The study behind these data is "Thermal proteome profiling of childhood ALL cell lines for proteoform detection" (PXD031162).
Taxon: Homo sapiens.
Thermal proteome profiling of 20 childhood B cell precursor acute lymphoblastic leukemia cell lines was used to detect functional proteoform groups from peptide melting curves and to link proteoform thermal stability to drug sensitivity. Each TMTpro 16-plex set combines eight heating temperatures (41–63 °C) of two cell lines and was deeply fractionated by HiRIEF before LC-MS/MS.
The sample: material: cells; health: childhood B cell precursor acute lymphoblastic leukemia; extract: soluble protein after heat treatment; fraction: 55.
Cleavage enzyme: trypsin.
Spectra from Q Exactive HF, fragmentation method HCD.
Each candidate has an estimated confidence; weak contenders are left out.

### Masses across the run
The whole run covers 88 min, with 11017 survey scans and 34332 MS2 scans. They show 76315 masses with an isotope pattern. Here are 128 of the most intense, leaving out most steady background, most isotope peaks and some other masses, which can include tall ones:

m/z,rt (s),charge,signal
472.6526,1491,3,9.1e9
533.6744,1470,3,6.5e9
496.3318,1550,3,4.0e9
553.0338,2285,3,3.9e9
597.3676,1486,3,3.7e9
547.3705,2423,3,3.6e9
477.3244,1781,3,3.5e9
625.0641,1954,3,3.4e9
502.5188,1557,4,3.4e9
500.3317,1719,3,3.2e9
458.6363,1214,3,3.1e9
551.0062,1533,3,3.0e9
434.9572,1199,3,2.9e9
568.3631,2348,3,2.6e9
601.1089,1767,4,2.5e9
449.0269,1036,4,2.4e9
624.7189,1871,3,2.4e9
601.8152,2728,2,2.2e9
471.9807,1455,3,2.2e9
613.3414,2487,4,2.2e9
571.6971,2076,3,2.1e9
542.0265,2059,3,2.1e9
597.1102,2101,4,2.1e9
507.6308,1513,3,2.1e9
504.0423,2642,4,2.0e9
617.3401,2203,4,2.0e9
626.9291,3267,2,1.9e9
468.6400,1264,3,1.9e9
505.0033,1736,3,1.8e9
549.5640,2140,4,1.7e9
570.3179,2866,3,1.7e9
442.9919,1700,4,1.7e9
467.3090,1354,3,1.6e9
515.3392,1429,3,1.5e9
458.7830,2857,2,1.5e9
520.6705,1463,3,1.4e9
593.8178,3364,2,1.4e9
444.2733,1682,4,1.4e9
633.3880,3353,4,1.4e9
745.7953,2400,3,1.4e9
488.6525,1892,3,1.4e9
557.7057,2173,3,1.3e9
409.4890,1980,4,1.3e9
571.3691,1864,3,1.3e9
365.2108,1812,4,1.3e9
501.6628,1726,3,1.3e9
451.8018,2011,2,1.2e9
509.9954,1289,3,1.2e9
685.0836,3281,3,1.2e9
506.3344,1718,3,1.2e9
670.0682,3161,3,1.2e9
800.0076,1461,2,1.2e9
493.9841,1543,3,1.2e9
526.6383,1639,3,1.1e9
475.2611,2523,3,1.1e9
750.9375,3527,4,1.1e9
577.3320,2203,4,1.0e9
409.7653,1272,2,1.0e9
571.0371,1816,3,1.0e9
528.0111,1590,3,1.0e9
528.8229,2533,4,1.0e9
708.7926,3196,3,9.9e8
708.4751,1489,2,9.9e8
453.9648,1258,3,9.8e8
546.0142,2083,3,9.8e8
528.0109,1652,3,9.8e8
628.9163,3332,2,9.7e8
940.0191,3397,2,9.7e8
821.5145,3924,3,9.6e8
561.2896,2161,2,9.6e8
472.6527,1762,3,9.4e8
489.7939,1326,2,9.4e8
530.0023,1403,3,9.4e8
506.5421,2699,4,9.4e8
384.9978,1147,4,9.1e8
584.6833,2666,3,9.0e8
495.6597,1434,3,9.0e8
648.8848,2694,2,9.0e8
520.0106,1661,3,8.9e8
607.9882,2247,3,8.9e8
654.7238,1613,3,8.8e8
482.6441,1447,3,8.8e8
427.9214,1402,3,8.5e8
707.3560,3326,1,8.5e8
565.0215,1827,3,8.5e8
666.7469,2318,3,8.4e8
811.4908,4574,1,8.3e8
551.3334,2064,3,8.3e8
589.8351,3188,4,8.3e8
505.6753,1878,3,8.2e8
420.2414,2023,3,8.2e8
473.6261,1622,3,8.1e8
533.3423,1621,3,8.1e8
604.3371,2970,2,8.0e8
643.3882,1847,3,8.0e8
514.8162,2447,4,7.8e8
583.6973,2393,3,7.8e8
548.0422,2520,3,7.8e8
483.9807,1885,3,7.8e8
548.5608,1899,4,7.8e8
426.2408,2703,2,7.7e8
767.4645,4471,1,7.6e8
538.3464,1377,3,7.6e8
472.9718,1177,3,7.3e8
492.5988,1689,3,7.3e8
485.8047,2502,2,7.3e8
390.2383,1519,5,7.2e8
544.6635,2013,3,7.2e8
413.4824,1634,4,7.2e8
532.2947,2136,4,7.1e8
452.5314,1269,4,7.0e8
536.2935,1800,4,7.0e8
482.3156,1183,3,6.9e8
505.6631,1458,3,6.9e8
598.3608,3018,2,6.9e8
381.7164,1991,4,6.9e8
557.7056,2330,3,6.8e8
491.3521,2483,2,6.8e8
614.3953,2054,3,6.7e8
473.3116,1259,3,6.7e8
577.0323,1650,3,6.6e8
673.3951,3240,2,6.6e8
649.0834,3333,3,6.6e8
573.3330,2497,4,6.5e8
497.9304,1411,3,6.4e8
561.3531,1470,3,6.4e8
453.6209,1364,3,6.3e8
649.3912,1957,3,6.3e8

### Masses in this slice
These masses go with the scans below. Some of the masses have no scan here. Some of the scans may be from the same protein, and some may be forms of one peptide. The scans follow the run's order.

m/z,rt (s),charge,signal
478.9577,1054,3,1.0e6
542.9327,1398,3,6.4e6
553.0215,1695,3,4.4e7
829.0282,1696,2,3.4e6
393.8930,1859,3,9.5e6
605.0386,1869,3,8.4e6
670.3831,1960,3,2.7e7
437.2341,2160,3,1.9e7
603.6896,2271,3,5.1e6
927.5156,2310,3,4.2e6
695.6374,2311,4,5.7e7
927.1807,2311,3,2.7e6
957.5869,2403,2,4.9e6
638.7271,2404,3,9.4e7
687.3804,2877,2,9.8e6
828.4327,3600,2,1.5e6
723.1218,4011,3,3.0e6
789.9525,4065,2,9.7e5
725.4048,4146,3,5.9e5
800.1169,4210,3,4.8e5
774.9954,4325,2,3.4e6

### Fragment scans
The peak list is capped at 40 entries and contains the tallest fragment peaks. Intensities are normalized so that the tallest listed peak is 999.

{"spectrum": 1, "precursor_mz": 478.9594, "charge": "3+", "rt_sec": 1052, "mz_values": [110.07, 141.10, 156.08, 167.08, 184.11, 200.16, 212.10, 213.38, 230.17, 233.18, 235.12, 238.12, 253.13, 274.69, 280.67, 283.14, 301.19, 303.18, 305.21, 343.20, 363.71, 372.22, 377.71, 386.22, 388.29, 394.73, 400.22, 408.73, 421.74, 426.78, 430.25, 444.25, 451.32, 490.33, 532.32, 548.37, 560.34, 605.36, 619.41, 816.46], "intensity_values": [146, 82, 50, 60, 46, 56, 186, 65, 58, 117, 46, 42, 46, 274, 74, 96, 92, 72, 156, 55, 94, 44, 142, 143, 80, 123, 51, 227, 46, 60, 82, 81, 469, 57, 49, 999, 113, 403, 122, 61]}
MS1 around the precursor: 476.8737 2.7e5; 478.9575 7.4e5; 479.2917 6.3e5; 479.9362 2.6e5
Identified fragments:
451.32	y1 +K[TMTpro]
548.37	y2 +P
274.69	y2(2+)
619.41	y3 +A
490.33	b2 +GK[TMTpro]
605.36	b3 +D
303.18	b3(2+)
816.46	b5 +PN
408.73	b5(2+)
444.25	b6(2+) +A
343.20	b4-NH3(2+)
400.22	b5-NH3(2+)
184.11	int(PN-CO)
212.10	int(PN)
283.14	int(PNA)
305.21	cleaved tag
Proposed peptides: {"GK[TMTpro]DPNAPK[TMTpro]": "95%"}

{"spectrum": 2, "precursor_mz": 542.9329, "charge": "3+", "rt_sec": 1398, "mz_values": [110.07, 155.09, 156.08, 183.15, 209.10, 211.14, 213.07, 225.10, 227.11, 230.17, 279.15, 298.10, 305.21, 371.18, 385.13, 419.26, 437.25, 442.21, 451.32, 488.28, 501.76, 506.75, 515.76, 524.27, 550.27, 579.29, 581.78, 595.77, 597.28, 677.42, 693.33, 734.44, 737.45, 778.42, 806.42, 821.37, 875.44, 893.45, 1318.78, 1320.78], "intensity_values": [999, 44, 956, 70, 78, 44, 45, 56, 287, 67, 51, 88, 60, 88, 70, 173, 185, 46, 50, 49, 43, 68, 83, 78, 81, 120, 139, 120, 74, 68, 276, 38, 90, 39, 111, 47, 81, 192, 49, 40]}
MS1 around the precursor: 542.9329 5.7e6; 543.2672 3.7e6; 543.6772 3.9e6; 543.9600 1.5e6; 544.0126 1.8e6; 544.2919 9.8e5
Identified fragments:
156.08	y1 +H
227.11	y2 +A
437.25	y4 +PI
597.28	y5 +C[Carbamidomethyl]
821.37	y7 +SH
419.26	b1 +[TMTpro]-N
579.29	b2 +C[Carbamidomethyl]
693.33	b3 +N
806.42	b4 +L
893.45	b5 +S
515.76	b6(2+) +H
595.77	b7(2+) +C[Carbamidomethyl]
209.10	y2-H2O
875.44	b5-H2O
506.75	b6-H2O(2+)
778.42	a4
183.15	int(PI-CO)
211.14	int(PI)
225.10	int(SH)
298.10	int(HC[Carbamidomethyl])
371.18	int(C[Carbamidomethyl]PI)
385.13	int(SHC[Carbamidomethyl])
442.21	int(C[Carbamidomethyl]PIA)
110.07	imm H
305.21	cleaved tag
Proposed peptides: {"[TMTpro]-NC[Carbamidomethyl]NLSHC[Carbamidomethyl]PIAH": "99%"}

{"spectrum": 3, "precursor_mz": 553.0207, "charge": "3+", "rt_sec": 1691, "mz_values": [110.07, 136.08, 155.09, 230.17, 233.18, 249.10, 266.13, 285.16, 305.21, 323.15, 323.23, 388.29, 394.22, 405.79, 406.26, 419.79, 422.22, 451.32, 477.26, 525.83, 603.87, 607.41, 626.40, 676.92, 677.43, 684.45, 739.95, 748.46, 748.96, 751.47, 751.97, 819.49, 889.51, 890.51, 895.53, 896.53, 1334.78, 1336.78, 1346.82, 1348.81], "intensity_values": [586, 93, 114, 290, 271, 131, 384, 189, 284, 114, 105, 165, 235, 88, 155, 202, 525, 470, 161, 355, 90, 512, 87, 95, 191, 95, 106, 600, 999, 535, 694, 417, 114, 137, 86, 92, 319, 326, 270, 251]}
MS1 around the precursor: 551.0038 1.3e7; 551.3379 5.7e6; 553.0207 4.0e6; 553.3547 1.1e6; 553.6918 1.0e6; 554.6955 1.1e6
Identified fragments:
451.32	y1 +K[TMTpro]
607.41	y3 +GV
819.49	y5 +PD
626.40	y6(2+) +K[TMTpro]
406.26	b1 +[TMTpro]-T
419.79	b2(2+) +K[TMTpro]
525.83	b4(2+) +PD
603.87	b6(2+) +GV
305.21	cleaved tag
Proposed peptides: {"[TMTpro]-TK[TMTpro]PDGVK[TMTpro]": "95%"}

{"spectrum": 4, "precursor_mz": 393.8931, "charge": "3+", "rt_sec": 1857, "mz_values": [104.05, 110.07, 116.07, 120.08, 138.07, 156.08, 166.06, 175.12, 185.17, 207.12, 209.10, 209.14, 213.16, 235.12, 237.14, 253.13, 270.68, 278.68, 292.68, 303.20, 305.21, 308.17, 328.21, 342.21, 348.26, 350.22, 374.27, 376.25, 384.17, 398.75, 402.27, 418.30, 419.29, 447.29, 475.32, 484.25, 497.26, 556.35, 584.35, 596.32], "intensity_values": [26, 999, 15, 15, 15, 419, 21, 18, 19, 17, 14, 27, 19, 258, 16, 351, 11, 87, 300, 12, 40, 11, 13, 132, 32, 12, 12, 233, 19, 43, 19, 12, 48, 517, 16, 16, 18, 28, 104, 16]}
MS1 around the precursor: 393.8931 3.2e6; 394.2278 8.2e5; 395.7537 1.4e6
Identified fragments:
156.08	y1 +H
253.13	y2 +P
384.17	y3 +M
497.26	y4 +L
596.32	y5 +V
376.25	b1 +[TMTpro]-A
447.29	b2 +A
584.35	b3 +H
292.68	b3(2+)
342.21	b4(2+) +V
398.75	b5(2+) +L
138.07	y1-H2O
235.12	y2-H2O
348.26	a1
419.29	a2
556.35	a3
185.17	int(VL-CO)
209.10	int(AH)
209.14	int(HV-CO)
213.16	int(VL)
237.14	int(HV)
308.17	int(AHV)
350.22	int(HVL)
104.05	imm M
110.07	imm H
305.21	cleaved tag
Proposed peptides: {"[TMTpro]-AAHVLMPH": "99%"}

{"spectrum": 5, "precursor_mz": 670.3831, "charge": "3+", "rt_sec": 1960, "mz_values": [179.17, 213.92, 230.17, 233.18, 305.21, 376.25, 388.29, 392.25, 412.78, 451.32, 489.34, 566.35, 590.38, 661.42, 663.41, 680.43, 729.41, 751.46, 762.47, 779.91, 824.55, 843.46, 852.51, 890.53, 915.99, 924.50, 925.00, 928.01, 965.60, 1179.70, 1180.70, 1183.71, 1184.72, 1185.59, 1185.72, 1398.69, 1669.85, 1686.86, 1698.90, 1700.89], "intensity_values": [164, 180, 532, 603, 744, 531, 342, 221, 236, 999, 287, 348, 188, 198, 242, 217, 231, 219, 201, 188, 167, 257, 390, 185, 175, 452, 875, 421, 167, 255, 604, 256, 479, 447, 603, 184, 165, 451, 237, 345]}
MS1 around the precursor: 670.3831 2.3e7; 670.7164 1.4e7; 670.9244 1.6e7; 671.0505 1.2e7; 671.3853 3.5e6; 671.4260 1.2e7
Identified fragments:
451.32	y1 +K[TMTpro]
566.35	y2 +D
729.41	y3 +Y
843.46	y4 +N
1185.59	y7 +PNM
392.25	b1 +[TMTpro]-S
824.55	b2 +K[TMTpro]
412.78	b2(2+)
779.91	b8(2+)
305.21	cleaved tag
Proposed peptides: {"[TMTpro]-SK[TMTpro]PNMNYDK[TMTpro]": "99%"}

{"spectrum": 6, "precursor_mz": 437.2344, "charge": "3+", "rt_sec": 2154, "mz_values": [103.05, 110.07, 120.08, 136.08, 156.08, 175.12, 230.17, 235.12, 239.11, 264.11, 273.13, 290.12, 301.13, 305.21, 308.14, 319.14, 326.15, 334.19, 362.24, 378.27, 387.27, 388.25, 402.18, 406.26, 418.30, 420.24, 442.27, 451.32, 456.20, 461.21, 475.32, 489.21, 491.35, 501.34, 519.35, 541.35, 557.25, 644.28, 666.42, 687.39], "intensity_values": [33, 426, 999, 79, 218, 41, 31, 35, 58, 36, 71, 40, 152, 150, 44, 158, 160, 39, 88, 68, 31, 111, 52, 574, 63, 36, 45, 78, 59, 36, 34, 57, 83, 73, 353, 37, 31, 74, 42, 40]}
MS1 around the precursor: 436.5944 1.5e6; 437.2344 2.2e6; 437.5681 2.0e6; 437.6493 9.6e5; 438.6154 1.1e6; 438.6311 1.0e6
Identified fragments:
156.08	y1 +H
319.14	y2 +Y
456.20	y3 +H
557.25	y4 +T
644.28	y5 +S
406.26	b1 +[TMTpro]-T
519.35	b2 +L
666.42	b3 +F
301.13	y2-H2O
501.34	b2-H2O
378.27	a1
491.35	a2
239.11	int(TH)
308.14	int(STH-H2O)
326.15	int(STH)
402.18	int(THY)
489.21	int(STHY)
110.07	imm H
120.08	imm F
136.08	imm Y
305.21	cleaved tag
Proposed peptides: {"[TMTpro]-TLFSTHYH": "99%"}

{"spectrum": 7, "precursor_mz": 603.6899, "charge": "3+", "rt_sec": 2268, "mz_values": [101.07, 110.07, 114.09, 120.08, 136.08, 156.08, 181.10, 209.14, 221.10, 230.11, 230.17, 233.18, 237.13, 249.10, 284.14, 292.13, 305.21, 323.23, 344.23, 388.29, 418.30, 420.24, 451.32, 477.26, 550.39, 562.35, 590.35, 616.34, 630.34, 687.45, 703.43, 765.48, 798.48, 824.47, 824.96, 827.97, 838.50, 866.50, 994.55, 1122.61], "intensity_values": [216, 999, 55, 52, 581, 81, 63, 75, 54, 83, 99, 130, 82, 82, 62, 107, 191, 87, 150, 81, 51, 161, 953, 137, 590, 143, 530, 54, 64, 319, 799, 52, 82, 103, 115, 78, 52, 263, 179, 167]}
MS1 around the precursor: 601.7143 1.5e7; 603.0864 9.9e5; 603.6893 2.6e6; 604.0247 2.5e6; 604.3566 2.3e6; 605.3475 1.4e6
Identified fragments:
451.32	y1 +K[TMTpro]
550.39	y2 +V
687.45	y3 +H
344.23	y3(2+)
420.24	b1 +[TMTpro]-D
477.26	b2 +G
590.35	b3 +I
703.43	b4 +L
866.50	b5 +Y
994.55	b6 +Q
1122.61	b7 +Q
630.34	b8(2+) +H
798.48	y4-NH3
562.35	a3
838.50	a5
209.14	int(HV-CO)
237.13	int(HV)
292.13	int(YQ)
101.07	imm Q
110.07	imm H
136.08	imm Y
305.21	cleaved tag
Proposed peptides: {"[TMTpro]-DGILYQQHVK[TMTpro]": "99%"}

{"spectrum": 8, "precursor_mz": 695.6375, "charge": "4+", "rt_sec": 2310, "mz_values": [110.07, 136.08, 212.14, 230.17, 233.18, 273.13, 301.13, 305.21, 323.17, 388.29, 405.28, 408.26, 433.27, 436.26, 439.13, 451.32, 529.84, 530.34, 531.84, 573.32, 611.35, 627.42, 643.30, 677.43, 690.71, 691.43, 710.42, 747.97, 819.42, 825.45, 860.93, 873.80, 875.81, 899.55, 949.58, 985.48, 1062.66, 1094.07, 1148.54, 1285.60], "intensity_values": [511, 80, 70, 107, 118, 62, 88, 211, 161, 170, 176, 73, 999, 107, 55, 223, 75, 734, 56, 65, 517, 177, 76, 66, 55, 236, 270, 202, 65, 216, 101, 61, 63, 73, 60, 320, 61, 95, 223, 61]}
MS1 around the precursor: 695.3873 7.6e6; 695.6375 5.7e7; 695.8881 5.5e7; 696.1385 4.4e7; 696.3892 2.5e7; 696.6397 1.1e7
Identified fragments:
451.32	y1 +K[TMTpro]
611.35	y2 +C[Carbamidomethyl]
710.42	y3 +V
825.45	y4 +D
985.48	y5 +C[Carbamidomethyl]
1148.54	y6 +Y
1285.60	y7 +H
643.30	y7(2+)
860.93	y11(2+)
433.27	b1 +[TMTpro]-Q
530.34	b4(2+) +PPK[TMTpro]
691.43	b7(2+) +PPQ
747.97	b8(2+) +I
690.71	b12(3+)
405.28	a1
273.13	int(HY-CO)
301.13	int(HY)
323.17	int(PPQ)
436.26	int(PPQI)
439.13	int(YC[Carbamidomethyl]D)
573.32	int(PPQIH)
627.42	int(PPK[TMTpro])
949.58	int(PPK[TMTpro]PPQ)
110.07	imm H
136.08	imm Y
305.21	cleaved tag
Proposed peptides: {"[TMTpro]-QPPK[TMTpro]PPQIHYC[Carbamidomethyl]DVC[Carbamidomethyl]K[TMTpro]": "99%"}

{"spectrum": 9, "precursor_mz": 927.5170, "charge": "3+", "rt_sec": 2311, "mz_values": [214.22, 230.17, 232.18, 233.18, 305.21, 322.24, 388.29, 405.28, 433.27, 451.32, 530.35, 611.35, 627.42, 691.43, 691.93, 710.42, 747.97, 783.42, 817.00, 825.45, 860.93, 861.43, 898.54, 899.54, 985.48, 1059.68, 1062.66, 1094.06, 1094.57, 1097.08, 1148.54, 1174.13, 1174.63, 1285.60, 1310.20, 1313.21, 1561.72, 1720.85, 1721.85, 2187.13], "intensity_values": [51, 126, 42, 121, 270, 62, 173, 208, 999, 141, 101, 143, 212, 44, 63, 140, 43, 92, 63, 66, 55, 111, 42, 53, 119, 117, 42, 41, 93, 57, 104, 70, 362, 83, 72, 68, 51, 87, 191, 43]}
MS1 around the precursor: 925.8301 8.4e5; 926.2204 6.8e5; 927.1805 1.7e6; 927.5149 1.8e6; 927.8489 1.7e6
Identified fragments:
451.32	y1 +K[TMTpro]
611.35	y2 +C[Carbamidomethyl]
710.42	y3 +V
825.45	y4 +D
985.48	y5 +C[Carbamidomethyl]
1148.54	y6 +Y
1285.60	y7 +H
1720.85	y11
860.93	y11(2+)
1174.13	y14(2+) +PPK[TMTpro]
433.27	b1 +[TMTpro]-Q
1059.68	b4 +PPK[TMTpro]
530.35	b4(2+)
691.43	b7(2+) +PPQ
747.97	b8(2+) +I
405.28	a1
627.42	int(PPK[TMTpro])
305.21	cleaved tag
691.93	b7(2+) M+1
861.43	y11(2+) M+1
1174.63	y14(2+) M+1
1721.85	y11 M+1
Proposed peptides: {"[TMTpro]-QPPK[TMTpro]PPQIHYC[Carbamidomethyl]DVC[Carbamidomethyl]K[TMTpro] picked at isotope +1": "99%"}

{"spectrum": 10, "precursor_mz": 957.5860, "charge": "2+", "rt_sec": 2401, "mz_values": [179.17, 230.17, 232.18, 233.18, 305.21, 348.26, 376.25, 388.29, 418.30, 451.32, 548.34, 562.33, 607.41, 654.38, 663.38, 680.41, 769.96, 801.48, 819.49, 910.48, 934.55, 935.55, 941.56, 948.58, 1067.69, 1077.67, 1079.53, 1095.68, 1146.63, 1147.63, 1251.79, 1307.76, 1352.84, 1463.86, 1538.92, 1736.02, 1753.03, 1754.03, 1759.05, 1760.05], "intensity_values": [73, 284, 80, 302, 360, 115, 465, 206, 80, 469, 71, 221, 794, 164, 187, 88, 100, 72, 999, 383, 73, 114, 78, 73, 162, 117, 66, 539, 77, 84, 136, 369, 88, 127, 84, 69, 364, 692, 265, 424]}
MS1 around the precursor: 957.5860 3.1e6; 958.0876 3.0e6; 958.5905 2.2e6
Relative to scan 3, the neutral mass is about 257.12 Da heavier. The peaks in common include that scan's y1, y3 and y5. Shifted by that mass, divided by the ion's charge: that scan's b1 to 663.38 (b3 here), b2(2+) to 548.34 (b4(2+) here), b4(2+) to 654.38 (b6(2+) here).
Identified fragments:
451.32	y1 +K[TMTpro]
607.41	y3 +GV
819.49	y5 +PD
1251.79	y6 +K[TMTpro]
1352.84	y7 +T
1538.92	y8 +W
769.96	y8(2+)
376.25	b1 +[TMTpro]-A
562.33	b2 +W
663.38	b3 +T
1095.68	b4 +K[TMTpro]
548.34	b4(2+)
1307.76	b6 +PD
654.38	b6(2+)
1463.86	b8 +GV
801.48	y5-H2O
1077.67	b4-H2O
348.26	a1
1067.69	a4
948.58	parent-H2O(2+)
305.21	cleaved tag
Proposed peptides: {"[TMTpro]-AWTK[TMTpro]PDGVK[TMTpro]": "99%"}

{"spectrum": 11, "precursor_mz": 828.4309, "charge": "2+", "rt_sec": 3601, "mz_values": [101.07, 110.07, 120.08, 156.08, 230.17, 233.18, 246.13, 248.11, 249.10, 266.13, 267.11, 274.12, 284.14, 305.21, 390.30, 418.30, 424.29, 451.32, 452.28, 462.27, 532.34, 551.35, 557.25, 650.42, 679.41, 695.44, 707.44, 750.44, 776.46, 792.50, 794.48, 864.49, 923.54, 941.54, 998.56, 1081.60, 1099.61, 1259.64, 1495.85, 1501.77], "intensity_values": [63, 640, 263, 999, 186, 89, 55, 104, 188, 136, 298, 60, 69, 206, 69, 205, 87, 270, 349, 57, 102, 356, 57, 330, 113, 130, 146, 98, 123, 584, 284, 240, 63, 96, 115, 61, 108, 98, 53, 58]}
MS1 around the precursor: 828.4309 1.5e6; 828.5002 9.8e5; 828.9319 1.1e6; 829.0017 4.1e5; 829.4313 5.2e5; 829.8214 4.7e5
Identified fragments:
156.08	y1 +H
284.14	y2 +Q
557.25	y4 +C[Carbamidomethyl]L
452.28	b1 +[TMTpro]-F
551.35	b2 +V
650.42	b3 +V
707.44	b4 +G
794.48	b5 +S
941.54	b6 +F
998.56	b7 +G
1099.61	b8 +T
1259.64	b9 +C[Carbamidomethyl]
266.13	y2-H2O
267.11	y2-NH3
776.46	b5-H2O
923.54	b6-H2O
1081.60	b8-H2O
424.29	a1
246.13	int(C[Carbamidomethyl]L-CO)
274.12	int(C[Carbamidomethyl]L)
101.07	imm Q
110.07	imm H
120.08	imm F
305.21	cleaved tag
Proposed peptides: {"[TMTpro]-FVVGSFGTC[Carbamidomethyl]LQH": "99%"}

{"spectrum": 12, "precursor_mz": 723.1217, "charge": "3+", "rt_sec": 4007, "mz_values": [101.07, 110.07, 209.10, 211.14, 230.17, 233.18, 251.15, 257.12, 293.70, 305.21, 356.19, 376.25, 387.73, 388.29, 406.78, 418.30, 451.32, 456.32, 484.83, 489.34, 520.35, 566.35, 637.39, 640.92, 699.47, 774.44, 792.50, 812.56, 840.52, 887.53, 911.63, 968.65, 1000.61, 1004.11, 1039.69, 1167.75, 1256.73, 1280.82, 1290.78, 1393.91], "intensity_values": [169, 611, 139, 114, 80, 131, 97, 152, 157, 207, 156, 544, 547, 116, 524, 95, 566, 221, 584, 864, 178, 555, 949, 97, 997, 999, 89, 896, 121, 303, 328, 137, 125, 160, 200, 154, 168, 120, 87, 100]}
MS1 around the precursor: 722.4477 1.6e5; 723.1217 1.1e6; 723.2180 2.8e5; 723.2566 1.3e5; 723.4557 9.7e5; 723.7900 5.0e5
Identified fragments:
451.32	y1 +K[TMTpro]
566.35	y2 +D
637.39	y3 +A
774.44	y4 +H
387.73	y4(2+)
887.53	y5 +I
1000.61	y6 +L
1256.73	y9 +GAQ
376.25	b1 +[TMTpro]-A
489.34	b2 +L
699.47	b4 +PL
812.56	b5 +I
911.63	b6 +V
968.65	b7 +G
1039.69	b8 +A
1167.75	b9 +Q
1280.82	b10 +L
1393.91	b11 +I
792.50	b13-H2O(2+)
209.10	int(HA)
211.14	int(LP)
251.15	int(IH)
257.12	int(GAQ)
356.19	int(VGAQ)
101.07	imm Q
110.07	imm H
305.21	cleaved tag
Proposed peptides: {"[TMTpro]-ALPLIVGAQLIHADK[TMTpro]": "99%"}

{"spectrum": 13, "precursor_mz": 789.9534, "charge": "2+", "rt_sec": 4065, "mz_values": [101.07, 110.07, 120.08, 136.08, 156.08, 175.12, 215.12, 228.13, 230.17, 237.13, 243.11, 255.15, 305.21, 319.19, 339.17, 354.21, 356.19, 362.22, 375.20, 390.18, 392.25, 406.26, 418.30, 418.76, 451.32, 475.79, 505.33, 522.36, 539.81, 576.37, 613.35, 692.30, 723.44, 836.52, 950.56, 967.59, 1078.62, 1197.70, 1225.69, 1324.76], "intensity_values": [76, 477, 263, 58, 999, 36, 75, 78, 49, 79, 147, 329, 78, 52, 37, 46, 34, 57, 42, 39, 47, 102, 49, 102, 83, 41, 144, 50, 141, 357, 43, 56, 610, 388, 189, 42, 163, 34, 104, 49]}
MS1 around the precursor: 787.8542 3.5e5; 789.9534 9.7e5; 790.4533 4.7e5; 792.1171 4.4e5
Identified fragments:
156.08	y1 +H
255.15	y2 +V
354.21	y3 +V
406.26	b1 +[TMTpro]-T
505.33	b2 +V
576.37	b3 +A
723.44	b4 +F
836.52	b5 +L
950.56	b6 +N
1078.62	b7 +Q
1225.69	b8 +F
1324.76	b9 +V
237.13	y2-H2O
1197.70	a8
228.13	int(LN)
243.11	int(NQ)
356.19	int(LNQ)
375.20	int(FLN)
390.18	int(NQF)
101.07	imm Q
110.07	imm H
120.08	imm F
305.21	cleaved tag
Proposed peptides: {"[TMTpro]-TVAFLNQFVVH": "99%"}

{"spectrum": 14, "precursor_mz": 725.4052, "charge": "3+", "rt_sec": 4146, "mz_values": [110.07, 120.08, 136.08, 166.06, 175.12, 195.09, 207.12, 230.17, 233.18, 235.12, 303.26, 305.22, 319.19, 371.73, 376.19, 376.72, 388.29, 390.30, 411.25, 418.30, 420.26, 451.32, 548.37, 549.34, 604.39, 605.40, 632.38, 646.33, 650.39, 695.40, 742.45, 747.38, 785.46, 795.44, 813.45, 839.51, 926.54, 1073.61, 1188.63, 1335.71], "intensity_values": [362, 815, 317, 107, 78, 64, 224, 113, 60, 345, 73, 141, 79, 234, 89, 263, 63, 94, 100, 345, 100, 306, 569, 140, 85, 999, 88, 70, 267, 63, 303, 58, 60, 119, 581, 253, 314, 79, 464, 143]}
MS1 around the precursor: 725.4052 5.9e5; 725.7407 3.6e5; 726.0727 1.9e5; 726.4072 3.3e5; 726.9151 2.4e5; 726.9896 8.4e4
Identified fragments:
451.32	y1 +K[TMTpro]
548.37	y2 +P
605.40	y3 +G
742.45	y4 +H
371.73	y4(2+)
839.51	y5 +P
420.26	y5(2+)
418.30	b1 +[TMTpro]-I
549.34	b2 +M
650.39	b3 +T
813.45	b4 +Y
926.54	b5 +L
1073.61	b6 +F
1188.63	b7 +D
1335.71	b8 +F
632.38	b3-H2O
795.44	b4-H2O
390.30	a1
785.46	a4
195.09	int(HG)
207.12	int(PH-CO)
235.12	int(PH)
376.19	int(LFD)
110.07	imm H
120.08	imm F
136.08	imm Y
305.22	cleaved tag
Proposed peptides: {"[TMTpro]-IMTYLFDFPHGPK[TMTpro]": "99%"}

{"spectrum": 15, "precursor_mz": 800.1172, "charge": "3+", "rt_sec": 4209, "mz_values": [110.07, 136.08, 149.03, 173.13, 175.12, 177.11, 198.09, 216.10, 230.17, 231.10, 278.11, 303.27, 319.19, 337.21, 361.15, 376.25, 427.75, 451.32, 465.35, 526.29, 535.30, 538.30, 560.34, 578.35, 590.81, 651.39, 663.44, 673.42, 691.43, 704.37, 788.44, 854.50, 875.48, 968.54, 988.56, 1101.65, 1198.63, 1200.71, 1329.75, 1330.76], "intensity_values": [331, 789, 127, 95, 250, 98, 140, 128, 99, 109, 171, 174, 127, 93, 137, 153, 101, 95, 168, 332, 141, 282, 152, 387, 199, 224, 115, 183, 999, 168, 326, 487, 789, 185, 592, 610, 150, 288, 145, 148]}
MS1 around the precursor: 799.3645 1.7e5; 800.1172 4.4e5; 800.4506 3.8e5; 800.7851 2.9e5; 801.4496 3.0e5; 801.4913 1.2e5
Identified fragments:
175.12	y1 +R
538.30	y4 +SYL
651.39	y5 +L
788.44	y6 +H
875.48	y7 +S
988.56	y8 +L
1101.65	y9 +L
1200.71	y10 +V
1329.75	y11 +E
376.25	b1 +[TMTpro]-A
578.35	b3 +TT
691.43	b4 +L
854.50	b5 +Y
968.54	b6 +N
1198.63	b8 +TE
560.34	b3-H2O
673.42	b4-H2O
663.44	a4
198.09	int(NT-H2O)
216.10	int(NT)
231.10	int(TE)
278.11	int(YN)
110.07	imm H
136.08	imm Y
1330.76	y11 M+1
Proposed peptides: {"[TMTpro]-ATTLYNTEVLLSHLSYLR": "99%"}

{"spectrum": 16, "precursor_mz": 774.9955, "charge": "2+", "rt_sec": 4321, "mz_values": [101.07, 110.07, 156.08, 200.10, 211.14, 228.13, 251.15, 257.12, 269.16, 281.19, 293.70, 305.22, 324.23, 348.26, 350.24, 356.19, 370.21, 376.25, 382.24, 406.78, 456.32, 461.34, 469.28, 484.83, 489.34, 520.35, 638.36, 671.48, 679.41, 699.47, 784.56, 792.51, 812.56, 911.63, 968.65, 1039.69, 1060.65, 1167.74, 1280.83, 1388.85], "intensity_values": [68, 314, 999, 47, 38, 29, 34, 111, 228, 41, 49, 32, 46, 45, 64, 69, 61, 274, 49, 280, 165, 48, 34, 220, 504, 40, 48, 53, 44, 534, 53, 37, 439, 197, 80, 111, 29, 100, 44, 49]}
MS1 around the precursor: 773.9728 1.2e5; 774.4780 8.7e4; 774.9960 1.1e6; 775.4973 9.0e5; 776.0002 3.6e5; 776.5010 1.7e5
Compared with scan 12, the neutral mass is about 618.37 Da lighter. The peaks in common include scan 12's b2, b4, b5, b6, b7, b8, b9 and b10. Moved by the same mass: scan 12's y4 to 156.08 (y1 here), y5 to 269.16 (y2 here), y6 to 382.24 (y3 here), y9 to 638.36 (y6 here).
Identified fragments:
156.08	y1 +H
269.16	y2 +I
382.24	y3 +L
638.36	y6 +GAQ
1060.65	y10
376.25	b1 +[TMTpro]-A
489.34	b2 +L
699.47	b4 +PL
812.56	b5 +I
911.63	b6 +V
968.65	b7 +G
1039.69	b8 +A
1167.74	b9 +Q
1280.83	b10 +L
251.15	y2-H2O
348.26	a1
461.34	a2
671.48	a4
784.56	a5
200.10	int(AQ)
211.14	int(LP)
228.13	int(VGA)
257.12	int(GAQ)
324.23	int(LPL)
356.19	int(VGAQ)
370.21	int(GAQL)
101.07	imm Q
110.07	imm H
305.22	cleaved tag
Proposed peptides: {"[TMTpro]-ALPLIVGAQLIH": "99%"}

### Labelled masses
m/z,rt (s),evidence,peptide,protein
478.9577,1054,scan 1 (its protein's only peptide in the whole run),GK[TMTpro]DPNAPK[TMTpro],SSRP1 (rests on one peptide)
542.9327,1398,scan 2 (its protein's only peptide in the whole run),[TMTpro]-NC[Carbamidomethyl]NLSHC[Carbamidomethyl]PIAH,VGLL4 (rests on one peptide)
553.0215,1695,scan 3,[TMTpro]-TK[TMTpro]PDGVK[TMTpro],TCERG1
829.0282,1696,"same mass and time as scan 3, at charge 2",[TMTpro]-TK[TMTpro]PDGVK[TMTpro],TCERG1
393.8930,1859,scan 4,[TMTpro]-AAHVLMPH,NT5C2
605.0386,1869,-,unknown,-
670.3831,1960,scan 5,[TMTpro]-SK[TMTpro]PNMNYDK[TMTpro],FLI1 (or a close relative)
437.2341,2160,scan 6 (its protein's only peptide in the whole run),[TMTpro]-TLFSTHYH,MSH6 (rests on one peptide)
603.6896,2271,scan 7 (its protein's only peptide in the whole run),[TMTpro]-DGILYQQHVK[TMTpro],DOK3 (rests on one peptide)
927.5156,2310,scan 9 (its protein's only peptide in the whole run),[TMTpro]-QPPK[TMTpro]PPQIHYC[Carbamidomethyl]DVC[Carbamidomethyl]K[TMTpro] picked at isotope +1,ZFR (rests on one peptide)
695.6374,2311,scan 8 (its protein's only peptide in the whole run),[TMTpro]-QPPK[TMTpro]PPQIHYC[Carbamidomethyl]DVC[Carbamidomethyl]K[TMTpro],ZFR (rests on one peptide)
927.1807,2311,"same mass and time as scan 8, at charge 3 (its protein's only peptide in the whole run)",[TMTpro]-QPPK[TMTpro]PPQIHYC[Carbamidomethyl]DVC[Carbamidomethyl]K[TMTpro],ZFR (rests on one peptide)
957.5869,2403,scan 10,[TMTpro]-AWTK[TMTpro]PDGVK[TMTpro],TCERG1
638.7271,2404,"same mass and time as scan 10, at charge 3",[TMTpro]-AWTK[TMTpro]PDGVK[TMTpro],TCERG1
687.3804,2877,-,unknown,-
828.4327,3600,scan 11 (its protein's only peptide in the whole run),[TMTpro]-FVVGSFGTC[Carbamidomethyl]LQH,KNTC1 (rests on one peptide)
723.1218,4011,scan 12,[TMTpro]-ALPLIVGAQLIHADK[TMTpro],HP1BP3
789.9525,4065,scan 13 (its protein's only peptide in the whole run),[TMTpro]-TVAFLNQFVVH,WASHC3 (rests on one peptide)
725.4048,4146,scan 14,[TMTpro]-IMTYLFDFPHGPK[TMTpro],NT5C2
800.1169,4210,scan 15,[TMTpro]-ATTLYNTEVLLSHLSYLR,FLI1
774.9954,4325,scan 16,[TMTpro]-ALPLIVGAQLIH,HP1BP3

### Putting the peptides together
- Scans 3 and 10: 2 peptides of Transcription elongation regulator 1 (TCERG1, O14776). These scans cover residues 158-166 of its 1098 residues.
- Scans 4 and 14: 2 peptides of Cytosolic purine 5'-nucleotidase (NT5C2, P49902). These scans cover residues 259-271 and 479-486 of its 561 residues.
- Scans 5 and 15: 2 peptides of Friend leukemia integration 1 transcription factor (FLI1, Q01543). These scans cover residues 178-195 and 326-334 of its 452 residues. 1 of the peptides could also come from a close relative.
- Scans 12 and 16: 2 peptides of Heterochromatin protein 1-binding protein 3 (HP1BP3, Q5SSJ5). These scans cover residues 15-29 of its 553 residues.